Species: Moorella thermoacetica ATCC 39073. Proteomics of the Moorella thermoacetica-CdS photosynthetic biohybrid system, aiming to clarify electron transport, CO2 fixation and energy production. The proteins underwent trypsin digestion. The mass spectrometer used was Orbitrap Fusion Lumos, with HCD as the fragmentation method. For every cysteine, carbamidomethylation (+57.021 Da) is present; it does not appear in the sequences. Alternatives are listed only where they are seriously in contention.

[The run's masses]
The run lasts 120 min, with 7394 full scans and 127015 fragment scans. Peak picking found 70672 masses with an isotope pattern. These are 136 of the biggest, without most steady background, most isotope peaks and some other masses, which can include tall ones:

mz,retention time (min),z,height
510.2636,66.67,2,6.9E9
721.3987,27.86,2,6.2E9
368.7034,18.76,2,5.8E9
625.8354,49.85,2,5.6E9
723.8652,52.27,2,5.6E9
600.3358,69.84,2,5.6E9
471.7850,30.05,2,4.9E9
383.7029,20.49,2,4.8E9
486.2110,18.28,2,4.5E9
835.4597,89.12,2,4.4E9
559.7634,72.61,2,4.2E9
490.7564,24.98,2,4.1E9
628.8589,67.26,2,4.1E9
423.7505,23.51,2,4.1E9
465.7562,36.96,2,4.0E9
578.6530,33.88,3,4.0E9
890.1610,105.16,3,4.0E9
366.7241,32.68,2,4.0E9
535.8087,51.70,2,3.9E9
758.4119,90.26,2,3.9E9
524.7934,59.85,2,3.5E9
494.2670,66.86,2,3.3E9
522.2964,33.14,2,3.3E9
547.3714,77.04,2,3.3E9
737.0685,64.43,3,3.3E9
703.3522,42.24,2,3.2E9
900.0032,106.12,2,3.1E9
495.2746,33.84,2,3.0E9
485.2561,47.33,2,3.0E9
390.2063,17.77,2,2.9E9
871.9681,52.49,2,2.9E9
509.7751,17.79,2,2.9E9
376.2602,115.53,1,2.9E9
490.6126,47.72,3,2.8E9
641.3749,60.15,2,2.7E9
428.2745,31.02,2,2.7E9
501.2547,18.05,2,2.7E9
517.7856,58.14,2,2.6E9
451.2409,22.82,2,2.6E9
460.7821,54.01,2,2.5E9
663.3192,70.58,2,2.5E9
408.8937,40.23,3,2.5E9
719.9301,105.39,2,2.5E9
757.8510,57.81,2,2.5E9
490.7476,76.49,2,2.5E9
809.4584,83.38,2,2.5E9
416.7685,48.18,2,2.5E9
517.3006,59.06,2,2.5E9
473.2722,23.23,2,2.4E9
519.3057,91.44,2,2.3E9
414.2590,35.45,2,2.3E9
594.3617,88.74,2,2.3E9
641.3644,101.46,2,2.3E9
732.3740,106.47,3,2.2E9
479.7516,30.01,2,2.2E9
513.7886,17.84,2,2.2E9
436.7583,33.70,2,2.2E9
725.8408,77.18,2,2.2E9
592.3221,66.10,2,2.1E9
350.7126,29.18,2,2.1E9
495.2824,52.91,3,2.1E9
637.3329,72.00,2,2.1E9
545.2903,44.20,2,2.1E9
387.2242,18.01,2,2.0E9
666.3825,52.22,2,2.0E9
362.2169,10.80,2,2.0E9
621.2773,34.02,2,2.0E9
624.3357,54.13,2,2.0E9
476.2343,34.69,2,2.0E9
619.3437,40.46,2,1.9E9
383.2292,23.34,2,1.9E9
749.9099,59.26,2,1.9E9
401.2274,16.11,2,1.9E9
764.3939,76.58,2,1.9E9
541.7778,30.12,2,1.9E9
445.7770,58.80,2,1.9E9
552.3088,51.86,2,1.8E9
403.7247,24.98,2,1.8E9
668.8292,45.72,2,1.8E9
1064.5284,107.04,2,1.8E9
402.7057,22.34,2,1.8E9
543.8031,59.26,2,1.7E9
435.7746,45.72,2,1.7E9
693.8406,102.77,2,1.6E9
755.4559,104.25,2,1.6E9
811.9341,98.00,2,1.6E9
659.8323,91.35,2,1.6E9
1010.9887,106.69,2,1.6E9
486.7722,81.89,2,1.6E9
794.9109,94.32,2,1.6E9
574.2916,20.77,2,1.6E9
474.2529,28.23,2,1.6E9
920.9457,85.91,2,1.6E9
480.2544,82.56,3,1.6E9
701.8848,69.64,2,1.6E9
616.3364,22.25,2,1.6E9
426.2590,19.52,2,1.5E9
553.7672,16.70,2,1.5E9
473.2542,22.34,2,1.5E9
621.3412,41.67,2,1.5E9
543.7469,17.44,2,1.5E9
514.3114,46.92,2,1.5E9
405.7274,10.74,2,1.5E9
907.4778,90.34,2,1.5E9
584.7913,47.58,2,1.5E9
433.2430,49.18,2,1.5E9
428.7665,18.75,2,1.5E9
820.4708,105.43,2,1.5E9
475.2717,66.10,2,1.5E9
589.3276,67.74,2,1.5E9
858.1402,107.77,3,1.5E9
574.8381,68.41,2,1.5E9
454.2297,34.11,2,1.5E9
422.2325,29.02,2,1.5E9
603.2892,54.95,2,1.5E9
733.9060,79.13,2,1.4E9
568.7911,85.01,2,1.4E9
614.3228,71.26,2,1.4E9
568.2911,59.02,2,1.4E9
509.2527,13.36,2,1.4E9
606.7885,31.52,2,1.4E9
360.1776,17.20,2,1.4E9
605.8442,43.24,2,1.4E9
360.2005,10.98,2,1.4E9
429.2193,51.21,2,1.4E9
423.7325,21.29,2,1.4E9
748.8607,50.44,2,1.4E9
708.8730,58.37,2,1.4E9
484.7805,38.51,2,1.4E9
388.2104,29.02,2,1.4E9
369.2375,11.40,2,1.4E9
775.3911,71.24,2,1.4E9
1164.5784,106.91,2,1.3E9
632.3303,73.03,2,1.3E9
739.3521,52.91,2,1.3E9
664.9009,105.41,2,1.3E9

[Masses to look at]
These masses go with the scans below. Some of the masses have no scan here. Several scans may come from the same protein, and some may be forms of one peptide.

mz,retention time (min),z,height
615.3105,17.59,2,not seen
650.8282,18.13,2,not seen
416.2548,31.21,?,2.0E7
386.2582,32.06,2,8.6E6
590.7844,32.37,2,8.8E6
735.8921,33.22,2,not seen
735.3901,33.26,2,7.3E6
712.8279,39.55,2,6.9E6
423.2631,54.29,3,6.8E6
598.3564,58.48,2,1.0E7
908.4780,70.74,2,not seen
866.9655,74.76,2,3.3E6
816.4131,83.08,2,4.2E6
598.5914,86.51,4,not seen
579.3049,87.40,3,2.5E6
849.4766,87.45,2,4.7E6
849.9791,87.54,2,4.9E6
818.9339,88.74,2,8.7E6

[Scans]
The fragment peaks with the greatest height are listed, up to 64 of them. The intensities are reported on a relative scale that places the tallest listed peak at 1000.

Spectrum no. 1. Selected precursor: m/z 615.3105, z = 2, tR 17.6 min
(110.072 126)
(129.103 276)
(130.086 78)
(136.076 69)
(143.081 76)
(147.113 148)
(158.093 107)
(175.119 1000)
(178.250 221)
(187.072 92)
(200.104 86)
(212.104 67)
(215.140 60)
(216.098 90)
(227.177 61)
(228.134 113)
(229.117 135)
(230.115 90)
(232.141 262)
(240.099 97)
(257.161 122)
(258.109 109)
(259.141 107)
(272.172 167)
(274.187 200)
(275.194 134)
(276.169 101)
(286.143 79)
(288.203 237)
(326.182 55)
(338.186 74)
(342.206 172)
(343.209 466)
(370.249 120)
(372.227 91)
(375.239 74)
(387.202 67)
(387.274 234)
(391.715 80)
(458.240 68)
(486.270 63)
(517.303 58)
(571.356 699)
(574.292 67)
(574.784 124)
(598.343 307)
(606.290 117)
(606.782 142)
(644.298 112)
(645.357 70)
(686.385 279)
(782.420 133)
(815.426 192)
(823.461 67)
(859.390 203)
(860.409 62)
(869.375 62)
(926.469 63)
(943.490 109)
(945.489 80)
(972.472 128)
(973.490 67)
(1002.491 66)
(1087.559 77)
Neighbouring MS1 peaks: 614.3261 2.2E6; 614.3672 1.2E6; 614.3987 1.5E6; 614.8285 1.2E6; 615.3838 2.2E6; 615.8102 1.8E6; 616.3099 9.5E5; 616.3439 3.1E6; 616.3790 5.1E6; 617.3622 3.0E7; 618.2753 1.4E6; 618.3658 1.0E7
Peaks accounted for: 175.12 (y1 +R), 276.17 (y2 +T), 375.24 (y3 +V), 571.36 (y5 +PV), 686.39 (y6 +D), 815.43 (y7 +E), 943.49 (y8 +Q), 1087.56 (y10 +GS), 143.08 (b2 +AA), 200.10 (b3 +G), 158.09 (y1-NH3), 259.14 (y2-NH3), 926.47 (y8-NH3), 216.10 (int AGS)
Sequences that fit:
  AAGSQEDPVVTR [99%]

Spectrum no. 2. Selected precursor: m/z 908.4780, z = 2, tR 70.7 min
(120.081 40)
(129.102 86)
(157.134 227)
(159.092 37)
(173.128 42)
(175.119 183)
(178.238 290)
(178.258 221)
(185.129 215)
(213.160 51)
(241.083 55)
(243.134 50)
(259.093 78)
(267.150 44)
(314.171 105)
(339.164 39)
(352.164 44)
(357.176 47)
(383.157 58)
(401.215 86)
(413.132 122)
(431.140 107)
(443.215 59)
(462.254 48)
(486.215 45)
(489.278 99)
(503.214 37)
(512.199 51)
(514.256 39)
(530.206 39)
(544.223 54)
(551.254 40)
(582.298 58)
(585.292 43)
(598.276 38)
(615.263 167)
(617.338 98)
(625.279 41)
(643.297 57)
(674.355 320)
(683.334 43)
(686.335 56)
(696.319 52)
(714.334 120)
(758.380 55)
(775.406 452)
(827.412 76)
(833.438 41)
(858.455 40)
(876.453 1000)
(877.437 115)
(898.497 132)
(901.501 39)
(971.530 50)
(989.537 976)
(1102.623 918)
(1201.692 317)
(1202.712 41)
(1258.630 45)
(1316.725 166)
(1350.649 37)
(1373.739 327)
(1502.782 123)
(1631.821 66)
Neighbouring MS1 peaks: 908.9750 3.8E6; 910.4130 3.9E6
Peaks accounted for: 175.12 (y1 +R), 489.28 (y5), 617.34 (y7 +GA), 674.36 (y8 +G), 775.41 (y9 +T), 876.45 (y10 +T), 989.54 (y11 +L), 1102.62 (y12 +L), 1201.69 (y13 +V), 1316.73 (y14 +D), 1373.74 (y15 +G), 1502.78 (y16 +E), 1631.82 (y17 +E), 185.13 (b2 +AL), 314.17 (b3 +E), 443.22 (b4 +E), 615.26 (b6 +GD), 714.33 (b7 +V), 827.41 (b8 +L), 758.38 (y9-NH3), 971.53 (y11-H2O), 696.32 (b7-H2O), 157.13 (a2), 686.34 (a7), 213.16 (int VL), 241.08 (int EE-H2O), 243.13 (int LE), 259.09 (int EE), 431.14 (int EEGD)
Sequences that fit:
  ALEEGDVLLTTGGAGGSIR [99%]

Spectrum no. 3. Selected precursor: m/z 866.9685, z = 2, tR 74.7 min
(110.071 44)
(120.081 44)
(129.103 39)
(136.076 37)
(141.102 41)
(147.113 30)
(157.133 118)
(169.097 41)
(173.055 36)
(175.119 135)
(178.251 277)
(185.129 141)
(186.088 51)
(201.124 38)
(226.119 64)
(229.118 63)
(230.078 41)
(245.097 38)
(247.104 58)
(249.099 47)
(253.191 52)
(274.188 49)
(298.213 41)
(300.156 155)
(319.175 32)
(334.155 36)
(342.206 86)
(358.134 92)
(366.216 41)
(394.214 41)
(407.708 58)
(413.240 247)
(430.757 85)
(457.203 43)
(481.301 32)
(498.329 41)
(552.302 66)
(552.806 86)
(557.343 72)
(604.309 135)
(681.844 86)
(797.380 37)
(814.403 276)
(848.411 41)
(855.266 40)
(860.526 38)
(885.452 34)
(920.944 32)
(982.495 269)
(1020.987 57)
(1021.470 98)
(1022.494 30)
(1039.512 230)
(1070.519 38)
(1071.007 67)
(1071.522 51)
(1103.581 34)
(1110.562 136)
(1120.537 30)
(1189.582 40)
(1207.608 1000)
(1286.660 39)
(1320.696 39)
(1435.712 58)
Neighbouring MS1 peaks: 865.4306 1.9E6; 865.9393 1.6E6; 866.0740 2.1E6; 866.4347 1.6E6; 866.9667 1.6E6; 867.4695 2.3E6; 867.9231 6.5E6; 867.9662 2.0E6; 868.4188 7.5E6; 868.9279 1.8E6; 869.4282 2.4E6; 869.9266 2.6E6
Peaks accounted for: 175.12 (y1 +R), 274.19 (y2 +V), 814.40 (y8), 885.45 (y9 +A), 982.50 (y10 +P), 1039.51 (y11 +G), 1110.56 (y12 +A), 1207.61 (y13 +P), 604.31 (y13++), 1320.70 (y14 +L), 1435.71 (y15 +D), 185.13 (b2 +AL), 298.21 (b3 +I), 413.24 (b4 +D), 797.38 (y8-NH3), 1022.49 (y11-NH3), 157.13 (a2), 141.10 (int PA-CO), 169.10 (int PA), 186.09 (int GAG), 201.12 (int ID-CO), 226.12 (int PAG), 229.12 (int ID)
Sequences that fit:
  ALIDLPAGPAPGAGEEVR [99%]

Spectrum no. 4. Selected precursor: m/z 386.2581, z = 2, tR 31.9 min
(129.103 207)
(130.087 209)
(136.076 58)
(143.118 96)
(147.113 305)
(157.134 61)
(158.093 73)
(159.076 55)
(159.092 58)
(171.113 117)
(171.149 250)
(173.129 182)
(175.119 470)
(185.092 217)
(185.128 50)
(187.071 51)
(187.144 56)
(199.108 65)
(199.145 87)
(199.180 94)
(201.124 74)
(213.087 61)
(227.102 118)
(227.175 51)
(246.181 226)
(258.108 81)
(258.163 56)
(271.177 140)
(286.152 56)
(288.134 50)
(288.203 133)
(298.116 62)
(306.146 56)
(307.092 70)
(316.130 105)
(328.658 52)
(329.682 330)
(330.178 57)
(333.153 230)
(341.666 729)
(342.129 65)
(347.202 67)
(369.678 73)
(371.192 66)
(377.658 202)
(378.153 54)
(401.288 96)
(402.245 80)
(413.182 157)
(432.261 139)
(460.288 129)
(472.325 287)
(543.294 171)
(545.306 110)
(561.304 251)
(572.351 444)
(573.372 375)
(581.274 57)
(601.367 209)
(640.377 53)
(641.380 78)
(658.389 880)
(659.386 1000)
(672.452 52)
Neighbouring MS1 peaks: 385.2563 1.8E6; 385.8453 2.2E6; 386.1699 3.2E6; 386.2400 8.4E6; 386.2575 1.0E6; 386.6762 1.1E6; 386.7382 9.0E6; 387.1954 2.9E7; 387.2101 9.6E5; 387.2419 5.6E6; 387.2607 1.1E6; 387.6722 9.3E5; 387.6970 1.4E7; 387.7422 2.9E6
Peaks accounted for: 175.12 (y1 +R), 347.20 (y3 +TA), 460.29 (y4 +L), 573.37 (y5 +L), 199.15 (b2 +VV), 158.09 (y1-NH3), 330.18 (y3-NH3), 171.15 (a2)
Sequences that fit:
  VVLLTAR [90%]

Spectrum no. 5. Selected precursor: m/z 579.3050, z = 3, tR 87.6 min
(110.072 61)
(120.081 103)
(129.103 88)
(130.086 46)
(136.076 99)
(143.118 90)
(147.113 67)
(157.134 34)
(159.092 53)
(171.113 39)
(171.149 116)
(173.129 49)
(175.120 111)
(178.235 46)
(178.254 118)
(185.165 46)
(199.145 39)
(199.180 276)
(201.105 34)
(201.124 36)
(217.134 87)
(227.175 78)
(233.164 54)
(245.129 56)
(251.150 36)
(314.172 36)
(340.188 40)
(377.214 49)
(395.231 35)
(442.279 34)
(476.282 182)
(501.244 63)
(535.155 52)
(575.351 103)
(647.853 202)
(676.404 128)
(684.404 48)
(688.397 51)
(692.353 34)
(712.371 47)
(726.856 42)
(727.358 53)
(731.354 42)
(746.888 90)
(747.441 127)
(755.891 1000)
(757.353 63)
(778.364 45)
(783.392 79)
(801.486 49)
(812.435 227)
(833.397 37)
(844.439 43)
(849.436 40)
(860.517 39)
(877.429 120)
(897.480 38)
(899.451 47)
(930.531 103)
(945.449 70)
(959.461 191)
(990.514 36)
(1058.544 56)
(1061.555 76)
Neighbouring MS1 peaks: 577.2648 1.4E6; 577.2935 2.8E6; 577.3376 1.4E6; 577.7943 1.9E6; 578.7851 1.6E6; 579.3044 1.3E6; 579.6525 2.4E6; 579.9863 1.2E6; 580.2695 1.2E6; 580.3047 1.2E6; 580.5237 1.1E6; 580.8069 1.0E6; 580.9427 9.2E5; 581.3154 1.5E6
Peaks accounted for: 175.12 (y1 +R), 442.28 (y4 +PGL), 684.40 (y6 +EL), 726.86 (y14++), 783.39 (y15++ +L), 171.11 (b2 +AV), 143.12 (a2), 727.36 (y14++ M+1)
Sequences that fit:
  AVLASSGSELVELPGLR with a potassium ion in place of a proton (+37.956 Da); the site is not settled [30%]

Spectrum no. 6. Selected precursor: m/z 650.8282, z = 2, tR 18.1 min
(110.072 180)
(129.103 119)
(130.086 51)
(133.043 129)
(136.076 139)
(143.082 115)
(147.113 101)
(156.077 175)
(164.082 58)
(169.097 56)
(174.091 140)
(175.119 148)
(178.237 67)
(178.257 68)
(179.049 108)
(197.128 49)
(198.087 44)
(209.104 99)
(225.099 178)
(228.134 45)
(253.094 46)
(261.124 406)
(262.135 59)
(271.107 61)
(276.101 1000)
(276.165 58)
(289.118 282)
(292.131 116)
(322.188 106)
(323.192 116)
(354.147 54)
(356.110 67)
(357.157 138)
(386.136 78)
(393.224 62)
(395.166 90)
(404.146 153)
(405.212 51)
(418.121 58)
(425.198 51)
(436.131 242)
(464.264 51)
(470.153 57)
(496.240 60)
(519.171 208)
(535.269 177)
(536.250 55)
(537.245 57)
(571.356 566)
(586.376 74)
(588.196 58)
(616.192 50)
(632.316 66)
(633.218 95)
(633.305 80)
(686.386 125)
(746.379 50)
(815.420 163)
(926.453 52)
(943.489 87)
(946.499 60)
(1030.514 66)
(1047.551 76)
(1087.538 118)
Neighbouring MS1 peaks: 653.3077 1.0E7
Compared with scan 1, the neutral mass is about 71.04 Da heavier. Shared peaks include scan 1's b2, y1, y2, y5, y6, y7, y8 and y10.
Peaks accounted for: 175.12 (y1 +R), 276.17 (y2 +T), 571.36 (y5 +PVV), 686.39 (y6 +D), 815.42 (y7 +E), 943.49 (y8 +Q), 1030.51 (y9 +S), 1087.54 (y10 +G), 143.08 (b2 +AA), 926.45 (y8-NH3), 535.27 (y10-H2O++)
Sequences that fit:
  AAAGSQEDPVVTR [99%]

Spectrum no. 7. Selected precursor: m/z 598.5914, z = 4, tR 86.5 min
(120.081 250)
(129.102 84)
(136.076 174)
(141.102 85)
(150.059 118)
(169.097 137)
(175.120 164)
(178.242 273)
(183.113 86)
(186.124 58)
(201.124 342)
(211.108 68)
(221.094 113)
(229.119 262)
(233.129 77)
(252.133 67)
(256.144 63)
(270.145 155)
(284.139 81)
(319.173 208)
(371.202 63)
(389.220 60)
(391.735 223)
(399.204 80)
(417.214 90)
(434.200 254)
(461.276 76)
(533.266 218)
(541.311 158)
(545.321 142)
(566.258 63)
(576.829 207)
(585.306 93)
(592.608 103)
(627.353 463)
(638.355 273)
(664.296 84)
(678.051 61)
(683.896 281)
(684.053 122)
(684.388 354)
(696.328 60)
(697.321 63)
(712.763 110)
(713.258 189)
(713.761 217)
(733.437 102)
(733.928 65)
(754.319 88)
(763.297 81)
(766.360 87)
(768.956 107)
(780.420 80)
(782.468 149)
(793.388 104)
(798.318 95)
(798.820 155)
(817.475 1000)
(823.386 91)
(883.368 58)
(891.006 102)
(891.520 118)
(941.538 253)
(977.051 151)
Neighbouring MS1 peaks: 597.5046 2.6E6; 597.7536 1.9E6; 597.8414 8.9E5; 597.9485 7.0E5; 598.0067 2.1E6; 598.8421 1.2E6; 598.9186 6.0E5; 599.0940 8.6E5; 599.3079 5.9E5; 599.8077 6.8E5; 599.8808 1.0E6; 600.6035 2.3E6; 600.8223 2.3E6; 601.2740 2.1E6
Peaks accounted for: 175.12 (y1 +R), 782.47 (y6), 391.74 (y6++), 541.31 (y9++ +AID), 576.83 (y10++ +A), 627.35 (y11++ +T), 683.90 (y12++ +L), 733.44 (y13++ +V), 768.96 (y14++ +A), 817.48 (y15++ +P), 545.32 (y15+++), 891.01 (y16++ +F), 941.54 (y17++ +T), 977.05 (y18++ +A), 684.05 (y19+++ +P), 229.12 (b2 +EV), 319.17 (y5-NH3++), 211.11 (b2-H2O), 201.12 (a2), 141.10 (int PA-CO), 169.10 (int PA), 252.13 (int PAT-H2O), 270.15 (int PAT), 417.21 (int PATF), 585.31 (int PATFPA), 120.08 (F immonium)
Sequences that fit:
  EVLPATFPAVLTAAIDKPRPER [99%]

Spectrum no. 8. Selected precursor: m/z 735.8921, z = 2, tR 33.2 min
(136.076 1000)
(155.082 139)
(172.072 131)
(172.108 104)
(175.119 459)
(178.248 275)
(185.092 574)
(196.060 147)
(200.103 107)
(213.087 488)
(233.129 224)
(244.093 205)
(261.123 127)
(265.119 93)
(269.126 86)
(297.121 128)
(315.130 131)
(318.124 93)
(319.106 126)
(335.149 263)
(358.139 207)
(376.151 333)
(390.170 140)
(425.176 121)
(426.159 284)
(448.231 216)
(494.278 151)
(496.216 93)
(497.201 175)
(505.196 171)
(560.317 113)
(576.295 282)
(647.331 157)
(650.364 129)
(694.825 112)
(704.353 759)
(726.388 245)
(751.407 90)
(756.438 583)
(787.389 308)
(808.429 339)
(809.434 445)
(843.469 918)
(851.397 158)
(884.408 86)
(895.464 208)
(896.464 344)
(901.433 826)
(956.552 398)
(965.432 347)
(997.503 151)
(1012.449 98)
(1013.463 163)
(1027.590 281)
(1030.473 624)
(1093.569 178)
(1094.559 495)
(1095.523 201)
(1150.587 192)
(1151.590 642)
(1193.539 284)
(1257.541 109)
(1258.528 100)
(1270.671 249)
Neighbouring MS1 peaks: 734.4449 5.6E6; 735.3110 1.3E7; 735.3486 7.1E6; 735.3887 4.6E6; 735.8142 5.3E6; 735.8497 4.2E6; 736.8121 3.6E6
Peaks accounted for: 175.12 (y1 +R), 560.32 (y5), 756.44 (y7 +PV), 843.47 (y8 +S), 956.55 (y9 +I), 1027.59 (y10 +A), 1270.67 (y13 +GGE), 200.10 (b2 +QA), 297.12 (b4-NH3), 425.18 (b5-H2O), 426.16 (b5-NH3), 496.22 (b6-H2O), 497.20 (b6-NH3), 172.11 (a2), 726.39 (p-H2O++), 244.09 (int GGE), 315.13 (int AGGE)
Sequences that fit:
  QAGGEAISPVASQVR via the M+1 peak [99%]

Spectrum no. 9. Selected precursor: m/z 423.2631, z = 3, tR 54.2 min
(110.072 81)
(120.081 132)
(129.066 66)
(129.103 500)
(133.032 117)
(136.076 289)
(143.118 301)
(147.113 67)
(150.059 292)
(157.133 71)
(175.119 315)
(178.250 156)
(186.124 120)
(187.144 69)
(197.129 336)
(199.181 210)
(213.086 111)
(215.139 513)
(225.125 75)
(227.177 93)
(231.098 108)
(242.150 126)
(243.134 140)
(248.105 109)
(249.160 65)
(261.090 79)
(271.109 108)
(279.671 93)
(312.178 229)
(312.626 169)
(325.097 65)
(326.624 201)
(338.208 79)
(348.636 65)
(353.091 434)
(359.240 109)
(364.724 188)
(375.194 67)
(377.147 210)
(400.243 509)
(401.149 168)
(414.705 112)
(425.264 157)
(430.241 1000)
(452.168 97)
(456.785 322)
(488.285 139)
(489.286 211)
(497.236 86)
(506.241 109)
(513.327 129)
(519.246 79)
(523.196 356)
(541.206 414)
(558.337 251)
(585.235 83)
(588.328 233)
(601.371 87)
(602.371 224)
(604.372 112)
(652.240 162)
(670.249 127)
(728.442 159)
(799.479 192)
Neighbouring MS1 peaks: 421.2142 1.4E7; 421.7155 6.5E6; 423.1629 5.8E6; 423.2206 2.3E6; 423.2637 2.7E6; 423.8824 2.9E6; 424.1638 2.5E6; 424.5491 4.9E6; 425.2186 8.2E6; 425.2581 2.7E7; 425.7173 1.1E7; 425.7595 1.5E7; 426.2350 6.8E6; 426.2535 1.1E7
Peaks accounted for: 175.12 (y1 +R), 430.24 (y4 +PTG), 558.34 (y5 +K), 279.67 (y5++), 728.44 (y7 +GL), 364.72 (y7++), 799.48 (y8 +A), 400.24 (y8++), 456.79 (y9++ +L), 513.33 (y10++ +L), 243.13 (b2 +EL), 225.13 (b2-H2O), 338.21 (b3-H2O), 215.14 (a2), 242.15 (int LAG)
Sequences that fit:
  ELLLAGLKPTGR [99%]

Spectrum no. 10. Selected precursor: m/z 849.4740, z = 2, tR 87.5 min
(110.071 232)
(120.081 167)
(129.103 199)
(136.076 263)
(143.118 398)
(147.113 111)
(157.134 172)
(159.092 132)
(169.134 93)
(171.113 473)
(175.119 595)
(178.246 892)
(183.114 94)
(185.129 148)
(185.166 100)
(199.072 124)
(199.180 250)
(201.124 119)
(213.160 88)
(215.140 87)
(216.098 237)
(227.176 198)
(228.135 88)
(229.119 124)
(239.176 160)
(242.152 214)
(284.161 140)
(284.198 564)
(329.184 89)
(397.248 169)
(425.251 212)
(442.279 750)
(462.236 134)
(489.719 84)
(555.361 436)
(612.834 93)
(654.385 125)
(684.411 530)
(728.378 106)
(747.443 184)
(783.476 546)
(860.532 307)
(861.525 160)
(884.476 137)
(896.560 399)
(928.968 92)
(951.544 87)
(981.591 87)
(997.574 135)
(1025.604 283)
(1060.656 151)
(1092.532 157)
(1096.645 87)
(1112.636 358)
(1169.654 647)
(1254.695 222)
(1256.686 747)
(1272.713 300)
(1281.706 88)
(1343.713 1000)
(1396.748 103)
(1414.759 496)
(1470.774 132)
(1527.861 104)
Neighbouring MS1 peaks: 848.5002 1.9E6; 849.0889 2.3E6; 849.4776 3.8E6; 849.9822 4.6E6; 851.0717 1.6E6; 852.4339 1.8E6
Peaks accounted for: 175.12 (y1 +R), 442.28 (y4 +PGL), 555.36 (y5 +L), 684.41 (y6 +E), 783.48 (y7 +V), 896.56 (y8 +L), 1025.60 (y9 +E), 1112.64 (y10 +S), 1169.65 (y11 +G), 1343.71 (y13 +SS), 1414.76 (y14 +A), 1527.86 (y15 +L), 171.11 (b2 +AV), 284.20 (b3 +L), 1256.69 (b13), 425.25 (y4-NH3), 1396.75 (y14-H2O), 143.12 (a2), 157.13 (int LA-CO), 185.13 (int LA), 185.17 (int VL-CO), 201.12 (int VE-CO), 213.16 (int VL), 229.12 (int VE)
Sequences that fit:
  AVLASSGSELVELPGLR [99%]

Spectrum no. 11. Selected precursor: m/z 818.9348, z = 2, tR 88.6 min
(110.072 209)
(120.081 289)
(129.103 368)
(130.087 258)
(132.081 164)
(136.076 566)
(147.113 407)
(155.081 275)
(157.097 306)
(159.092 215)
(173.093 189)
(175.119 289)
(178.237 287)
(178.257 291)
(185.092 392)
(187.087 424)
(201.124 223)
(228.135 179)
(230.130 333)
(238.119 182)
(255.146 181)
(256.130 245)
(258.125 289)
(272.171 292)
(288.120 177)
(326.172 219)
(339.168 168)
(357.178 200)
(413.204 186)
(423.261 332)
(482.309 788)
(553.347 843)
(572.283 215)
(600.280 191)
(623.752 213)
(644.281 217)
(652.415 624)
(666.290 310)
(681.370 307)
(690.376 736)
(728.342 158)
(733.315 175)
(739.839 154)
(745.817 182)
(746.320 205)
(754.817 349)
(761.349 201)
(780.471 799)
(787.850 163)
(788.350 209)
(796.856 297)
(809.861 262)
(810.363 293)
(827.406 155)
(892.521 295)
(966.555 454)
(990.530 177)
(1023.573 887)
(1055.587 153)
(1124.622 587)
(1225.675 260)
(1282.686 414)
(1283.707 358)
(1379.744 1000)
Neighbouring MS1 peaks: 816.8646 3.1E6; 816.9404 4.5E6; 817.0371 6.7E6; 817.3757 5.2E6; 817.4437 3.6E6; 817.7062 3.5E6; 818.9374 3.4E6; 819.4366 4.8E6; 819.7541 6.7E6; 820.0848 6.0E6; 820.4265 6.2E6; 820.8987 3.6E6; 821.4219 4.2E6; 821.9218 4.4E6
Peaks accounted for: 175.12 (y1 +R), 272.17 (y2 +P), 482.31 (y4 +PL), 553.35 (y5 +A), 652.42 (y6 +V), 780.47 (y7 +Q), 966.56 (y8 +W), 1023.57 (y9 +G), 1124.62 (y10 +T), 1225.68 (y11 +T), 1282.69 (y12 +G), 1379.74 (y13 +P), 690.38 (y13++), 258.13 (b2 +AW), 255.15 (y2-NH3), 681.37 (y13-H2O++), 230.13 (a2), 155.08 (int PG), 228.14 (int QV), 238.12 (int PGT-H2O), 256.13 (int PGT), 357.18 (int PGTT), 600.28 (int PGTTGW), 159.09 (W immonium)
Sequences that fit:
  AWPGTTGWQVAPLPR [99%]

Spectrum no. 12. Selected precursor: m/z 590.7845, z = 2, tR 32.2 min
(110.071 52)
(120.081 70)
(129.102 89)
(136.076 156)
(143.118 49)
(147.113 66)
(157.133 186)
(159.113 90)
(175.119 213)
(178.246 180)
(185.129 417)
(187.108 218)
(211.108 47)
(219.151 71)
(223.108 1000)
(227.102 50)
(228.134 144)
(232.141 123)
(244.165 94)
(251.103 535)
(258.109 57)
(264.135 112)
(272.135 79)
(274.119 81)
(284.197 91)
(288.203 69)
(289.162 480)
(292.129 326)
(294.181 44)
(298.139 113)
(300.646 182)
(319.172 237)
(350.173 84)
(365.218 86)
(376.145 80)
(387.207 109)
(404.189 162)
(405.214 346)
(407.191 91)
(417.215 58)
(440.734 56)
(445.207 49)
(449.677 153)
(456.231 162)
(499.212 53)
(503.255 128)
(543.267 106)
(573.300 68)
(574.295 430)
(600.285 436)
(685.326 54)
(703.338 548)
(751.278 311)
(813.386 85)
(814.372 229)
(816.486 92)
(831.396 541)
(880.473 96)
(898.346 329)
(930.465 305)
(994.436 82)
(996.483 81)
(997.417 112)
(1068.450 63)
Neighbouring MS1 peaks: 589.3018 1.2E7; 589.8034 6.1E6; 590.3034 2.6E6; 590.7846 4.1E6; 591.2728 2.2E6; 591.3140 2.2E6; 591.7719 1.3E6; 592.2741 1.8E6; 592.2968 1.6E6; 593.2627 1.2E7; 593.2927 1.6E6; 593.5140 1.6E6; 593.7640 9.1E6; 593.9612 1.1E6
Peaks accounted for: 175.12 (y1 +R), 289.16 (y2 +N), 404.19 (y3 +D), 503.26 (y4 +V), 574.30 (y5 +A), 703.34 (y6 +E), 831.40 (y7 +Q), 930.47 (y8 +V), 251.10 (b2 +SY), 350.17 (b3 +V), 272.14 (y2-NH3), 685.33 (y6-H2O), 813.39 (y7-H2O), 814.37 (y7-NH3), 223.11 (a2), 228.13 (int VQ), 258.11 (int QE), 136.08 (Y immonium)
Sequences that fit:
  SYVQEAVDNR [99%]

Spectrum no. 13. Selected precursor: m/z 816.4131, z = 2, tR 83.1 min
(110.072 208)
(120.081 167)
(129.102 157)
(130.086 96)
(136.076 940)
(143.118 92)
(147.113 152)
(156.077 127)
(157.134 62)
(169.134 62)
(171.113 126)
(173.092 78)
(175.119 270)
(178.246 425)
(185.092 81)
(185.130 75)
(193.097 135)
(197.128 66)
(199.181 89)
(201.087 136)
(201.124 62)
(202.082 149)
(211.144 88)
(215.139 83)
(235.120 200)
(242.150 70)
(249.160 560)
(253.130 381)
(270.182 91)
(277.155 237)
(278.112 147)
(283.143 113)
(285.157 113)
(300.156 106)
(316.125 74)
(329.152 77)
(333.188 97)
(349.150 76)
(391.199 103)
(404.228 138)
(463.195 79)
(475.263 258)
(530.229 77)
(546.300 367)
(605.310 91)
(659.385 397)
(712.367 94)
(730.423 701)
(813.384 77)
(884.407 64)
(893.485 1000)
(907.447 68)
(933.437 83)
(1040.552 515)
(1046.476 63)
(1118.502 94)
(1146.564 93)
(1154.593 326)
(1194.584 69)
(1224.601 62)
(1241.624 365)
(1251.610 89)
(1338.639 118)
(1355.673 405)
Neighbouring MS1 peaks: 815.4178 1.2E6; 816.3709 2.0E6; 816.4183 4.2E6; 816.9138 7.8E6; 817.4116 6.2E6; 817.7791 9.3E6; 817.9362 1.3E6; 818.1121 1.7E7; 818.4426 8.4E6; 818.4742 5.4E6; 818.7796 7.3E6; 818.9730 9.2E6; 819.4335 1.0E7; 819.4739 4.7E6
Peaks accounted for: 175.12 (y1 +R), 333.19 (y3 +AS), 404.23 (y4 +A), 475.26 (y5 +A), 546.30 (y6 +A), 659.39 (y7 +L), 730.42 (y8 +A), 893.49 (y9 +Y), 1040.55 (y10 +F), 1154.59 (y11 +N), 1241.62 (y12 +S), 1355.67 (y13 +N), 277.16 (b2 +IY), 391.20 (b3 +N), 1224.60 (y12-NH3), 1338.64 (y13-NH3), 249.16 (a2), 157.13 (int AL-CO), 185.13 (int AL), 202.08 (int NS), 278.11 (int YN), 285.16 (int AAAA), 316.13 (int NSN), 349.15 (int SNF), 463.20 (int NSNF), 120.08 (F immonium), 136.08 (Y immonium)
Sequences that fit:
  IYNSNFYALAAAASR [99%]

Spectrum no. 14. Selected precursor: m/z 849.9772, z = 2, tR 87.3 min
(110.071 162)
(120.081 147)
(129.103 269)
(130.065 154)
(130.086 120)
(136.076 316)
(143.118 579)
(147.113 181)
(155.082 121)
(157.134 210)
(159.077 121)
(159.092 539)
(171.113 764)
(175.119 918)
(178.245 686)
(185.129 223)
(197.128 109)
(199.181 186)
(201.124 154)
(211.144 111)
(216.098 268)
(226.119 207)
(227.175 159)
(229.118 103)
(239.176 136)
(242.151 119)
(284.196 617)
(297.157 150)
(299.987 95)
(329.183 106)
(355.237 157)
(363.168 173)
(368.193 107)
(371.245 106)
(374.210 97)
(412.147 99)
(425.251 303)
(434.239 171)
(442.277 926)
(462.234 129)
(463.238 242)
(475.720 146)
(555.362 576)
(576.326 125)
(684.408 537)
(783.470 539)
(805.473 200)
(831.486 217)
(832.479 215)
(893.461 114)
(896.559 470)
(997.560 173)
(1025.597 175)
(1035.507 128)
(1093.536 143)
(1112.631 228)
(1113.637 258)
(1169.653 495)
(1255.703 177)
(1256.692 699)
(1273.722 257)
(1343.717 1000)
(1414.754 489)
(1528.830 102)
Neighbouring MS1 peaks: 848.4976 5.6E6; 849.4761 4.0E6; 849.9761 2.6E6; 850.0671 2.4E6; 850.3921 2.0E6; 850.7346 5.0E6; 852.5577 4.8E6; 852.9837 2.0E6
Peaks accounted for: 175.12 (y1 +R), 442.28 (y4 +PGL), 555.36 (y5 +L), 684.41 (y6 +E), 783.47 (y7 +V), 896.56 (y8 +L), 1025.60 (y9 +E), 1112.63 (y10 +S), 1169.65 (y11 +G), 1343.72 (y13 +SS), 1414.75 (y14 +A), 171.11 (b2 +AV), 284.20 (b3 +L), 355.24 (b4 +A), 425.25 (y4-NH3), 576.33 (y11-H2O++), 143.12 (a2), 155.08 (int PG), 157.13 (int LA-CO), 159.08 (int AS), 185.13 (int LA), 201.12 (int VE-CO), 211.14 (int LP), 229.12 (int VE), 1113.64 (y10 M+1)
Sequences that fit:
  AVLASSGSELVELPGLR via the M+1 peak [99%]

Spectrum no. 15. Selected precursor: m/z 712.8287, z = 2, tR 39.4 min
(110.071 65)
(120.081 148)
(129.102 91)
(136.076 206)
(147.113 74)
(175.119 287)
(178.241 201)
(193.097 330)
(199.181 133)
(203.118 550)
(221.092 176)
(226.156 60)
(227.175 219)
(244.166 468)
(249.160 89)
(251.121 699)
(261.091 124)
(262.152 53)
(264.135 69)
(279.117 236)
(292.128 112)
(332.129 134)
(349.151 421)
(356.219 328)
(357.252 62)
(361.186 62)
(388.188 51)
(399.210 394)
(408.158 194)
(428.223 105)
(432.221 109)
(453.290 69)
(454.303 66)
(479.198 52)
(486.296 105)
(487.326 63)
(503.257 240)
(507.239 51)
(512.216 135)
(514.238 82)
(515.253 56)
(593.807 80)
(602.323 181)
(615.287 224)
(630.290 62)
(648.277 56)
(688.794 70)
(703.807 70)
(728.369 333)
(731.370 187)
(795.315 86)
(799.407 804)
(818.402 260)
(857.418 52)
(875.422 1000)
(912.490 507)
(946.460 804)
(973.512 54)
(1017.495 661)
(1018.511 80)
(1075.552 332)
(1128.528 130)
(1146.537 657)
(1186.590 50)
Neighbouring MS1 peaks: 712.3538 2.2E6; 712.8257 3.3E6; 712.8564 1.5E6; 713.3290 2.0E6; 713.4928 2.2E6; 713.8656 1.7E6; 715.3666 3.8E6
Peaks accounted for: 175.12 (y1 +R), 361.19 (y3 +GE), 432.22 (y4 +A), 503.26 (y5 +A), 602.32 (y6 +V), 731.37 (y7 +E), 818.40 (y8 +S), 875.42 (y9 +G), 946.46 (y10 +A), 1017.50 (y11 +A), 1146.54 (y12 +E), 279.12 (b2 +FM), 408.16 (b3 +E), 479.20 (b4 +A), 857.42 (y9-H2O), 1128.53 (y12-H2O), 630.29 (y13-H2O++), 251.12 (a2), 261.09 (int ME), 332.13 (int MEA), 120.08 (F immonium)
Sequences that fit:
  FMEAAGSEVAAGER [99%]

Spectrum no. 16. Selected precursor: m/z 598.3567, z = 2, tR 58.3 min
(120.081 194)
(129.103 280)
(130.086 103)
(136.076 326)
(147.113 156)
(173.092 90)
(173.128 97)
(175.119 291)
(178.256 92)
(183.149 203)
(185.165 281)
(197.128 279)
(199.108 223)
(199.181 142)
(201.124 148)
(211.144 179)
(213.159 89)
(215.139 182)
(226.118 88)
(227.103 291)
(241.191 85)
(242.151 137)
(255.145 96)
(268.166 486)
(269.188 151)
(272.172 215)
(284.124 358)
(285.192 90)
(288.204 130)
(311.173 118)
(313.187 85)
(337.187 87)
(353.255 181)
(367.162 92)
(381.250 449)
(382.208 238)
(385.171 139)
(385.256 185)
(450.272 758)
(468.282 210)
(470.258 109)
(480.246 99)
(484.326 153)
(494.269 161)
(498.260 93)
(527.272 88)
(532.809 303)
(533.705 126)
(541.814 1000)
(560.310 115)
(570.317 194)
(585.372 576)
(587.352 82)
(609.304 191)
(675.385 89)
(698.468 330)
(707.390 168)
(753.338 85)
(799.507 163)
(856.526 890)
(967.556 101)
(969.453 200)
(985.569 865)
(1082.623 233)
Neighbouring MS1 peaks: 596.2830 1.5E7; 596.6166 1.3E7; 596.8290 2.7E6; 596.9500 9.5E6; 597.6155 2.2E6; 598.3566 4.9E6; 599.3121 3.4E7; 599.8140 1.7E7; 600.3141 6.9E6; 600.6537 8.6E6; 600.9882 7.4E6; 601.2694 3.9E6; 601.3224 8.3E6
Peaks accounted for: 175.12 (y1 +R), 272.17 (y2 +P), 385.26 (y3 +I), 484.33 (y4 +V), 585.37 (y5 +T), 799.51 (y7 +TI), 856.53 (y8 +G), 985.57 (y9 +E), 1082.62 (y10 +P), 541.81 (y10++), 211.14 (b2 +LP), 498.26 (b5 +EGT), 255.15 (y2-NH3), 967.56 (y9-H2O), 532.81 (y10-H2O++), 480.25 (b5-H2O), 183.15 (a2), 173.13 (int TV-CO), 185.17 (int VI-CO), 197.13 (int TI-H2O), 199.11 (int PE-CO), 201.12 (int TV), 213.16 (int VI), 215.14 (int TI), 227.10 (int PE), 284.12 (int PEG), 385.17 (int PEGT)
Sequences that fit:
  LPEGTITVIPR [99%]

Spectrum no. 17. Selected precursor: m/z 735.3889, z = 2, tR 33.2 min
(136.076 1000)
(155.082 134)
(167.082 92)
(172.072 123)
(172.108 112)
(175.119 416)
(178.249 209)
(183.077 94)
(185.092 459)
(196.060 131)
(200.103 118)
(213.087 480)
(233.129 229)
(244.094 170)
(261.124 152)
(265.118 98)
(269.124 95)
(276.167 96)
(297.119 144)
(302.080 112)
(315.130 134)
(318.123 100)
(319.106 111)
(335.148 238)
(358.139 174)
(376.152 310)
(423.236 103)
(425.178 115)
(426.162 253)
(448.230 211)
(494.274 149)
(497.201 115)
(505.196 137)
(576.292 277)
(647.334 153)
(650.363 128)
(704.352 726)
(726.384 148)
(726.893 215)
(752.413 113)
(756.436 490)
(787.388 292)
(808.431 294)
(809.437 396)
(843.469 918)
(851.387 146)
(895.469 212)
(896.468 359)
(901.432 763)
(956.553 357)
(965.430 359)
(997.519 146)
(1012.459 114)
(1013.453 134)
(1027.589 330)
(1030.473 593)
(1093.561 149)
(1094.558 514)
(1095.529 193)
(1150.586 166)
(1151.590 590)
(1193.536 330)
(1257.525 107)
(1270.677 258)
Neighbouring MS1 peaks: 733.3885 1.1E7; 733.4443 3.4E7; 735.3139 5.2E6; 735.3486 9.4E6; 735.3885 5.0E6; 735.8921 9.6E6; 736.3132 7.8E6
Peaks accounted for: 175.12 (y1 +R), 756.44 (y7), 843.47 (y8 +S), 956.55 (y9 +I), 1027.59 (y10 +A), 1270.68 (y13 +GGE), 200.10 (b2 +QA), 183.08 (b2-NH3), 297.12 (b4-NH3), 425.18 (b5-H2O), 426.16 (b5-NH3), 497.20 (b6-NH3), 172.11 (a2), 726.38 (p-H2O++), 244.09 (int GGE), 315.13 (int AGGE)
Sequences that fit:
  QAGGEAISPVASQVR [90%]
Probably mixed in: DPYENM(ox)GAQLCR (2+, m/z 735.31): 213.09 (b2), 335.15 (y2), 376.15 (b3), 448.23 (y3), 505.20 (b4), 576.29 (y4), 647.33 (y5), 704.35 (y6), 851.39 (y7), 965.43 (y8)

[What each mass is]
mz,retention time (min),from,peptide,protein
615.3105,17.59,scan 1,AAGSQEDPVVTR,Matrilin coiled-coil trimerisation domain-containing protein (Q2RLY5)
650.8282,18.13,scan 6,AAAGSQEDPVVTR,Matrilin coiled-coil trimerisation domain-containing protein (Q2RLY5)
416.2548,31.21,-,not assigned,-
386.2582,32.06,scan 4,VVLLTAR,Molybdopterin molybdenumtransferase (Q2RHG9)
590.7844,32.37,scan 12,SYVQEAVDNR,Matrilin coiled-coil trimerisation domain-containing protein (Q2RLY5)
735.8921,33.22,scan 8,QAGGEAISPVASQVR via the M+1 peak,Molybdopterin molybdenumtransferase (Q2RHG9)
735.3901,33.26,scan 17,QAGGEAISPVASQVR,Molybdopterin molybdenumtransferase (Q2RHG9)
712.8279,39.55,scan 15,FMEAAGSEVAAGER,Molybdopterin molybdenumtransferase (Q2RHG9)
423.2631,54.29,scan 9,ELLLAGLKPTGR,Molybdopterin molybdenumtransferase (Q2RHG9)
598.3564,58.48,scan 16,LPEGTITVIPR,Molybdopterin molybdenumtransferase (Q2RHG9)
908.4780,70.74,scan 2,ALEEGDVLLTTGGAGGSIR,Molybdopterin molybdenumtransferase (Q2RHG9)
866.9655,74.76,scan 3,ALIDLPAGPAPGAGEEVR,Molybdopterin molybdenumtransferase (Q2RHG9)
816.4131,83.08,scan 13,IYNSNFYALAAAASR,Molybdopterin molybdenumtransferase (Q2RHG9)
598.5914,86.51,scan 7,EVLPATFPAVLTAAIDKPRPER,Molybdopterin molybdenumtransferase (Q2RHG9)
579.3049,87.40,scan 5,AVLASSGSELVELPGLR with a potassium ion in place of a proton (+37.956 Da); the site is not settled (only a guess),"Molybdopterin molybdenumtransferase (Q2RHG9), if the peptide is right"
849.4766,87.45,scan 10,AVLASSGSELVELPGLR,Molybdopterin molybdenumtransferase (Q2RHG9)
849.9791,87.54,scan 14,AVLASSGSELVELPGLR via the M+1 peak,Molybdopterin molybdenumtransferase (Q2RHG9)
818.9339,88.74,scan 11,AWPGTTGWQVAPLPR,Molybdopterin molybdenumtransferase (Q2RHG9)

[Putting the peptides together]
- Scans 1, 6 and 12: 3 peptides of Matrilin coiled-coil trimerisation domain-containing protein (Moth_0219, Q2RLY5). These scans cover residues 32-54 of its 80 residues.
- Scans 2, 3, 4, 7, 8, 9, 10, 11, 13, 14, 15, 16 and 17: 11 peptides of Molybdopterin molybdenumtransferase (Moth_1820, Q2RHG9). These scans cover residues 15-26, 106-116, 137-150, 182-198, 206-220, 226-240, 265-283, 349-370, 377-391 and 404-428 of its 431 residues. Scan 5 may belong here too.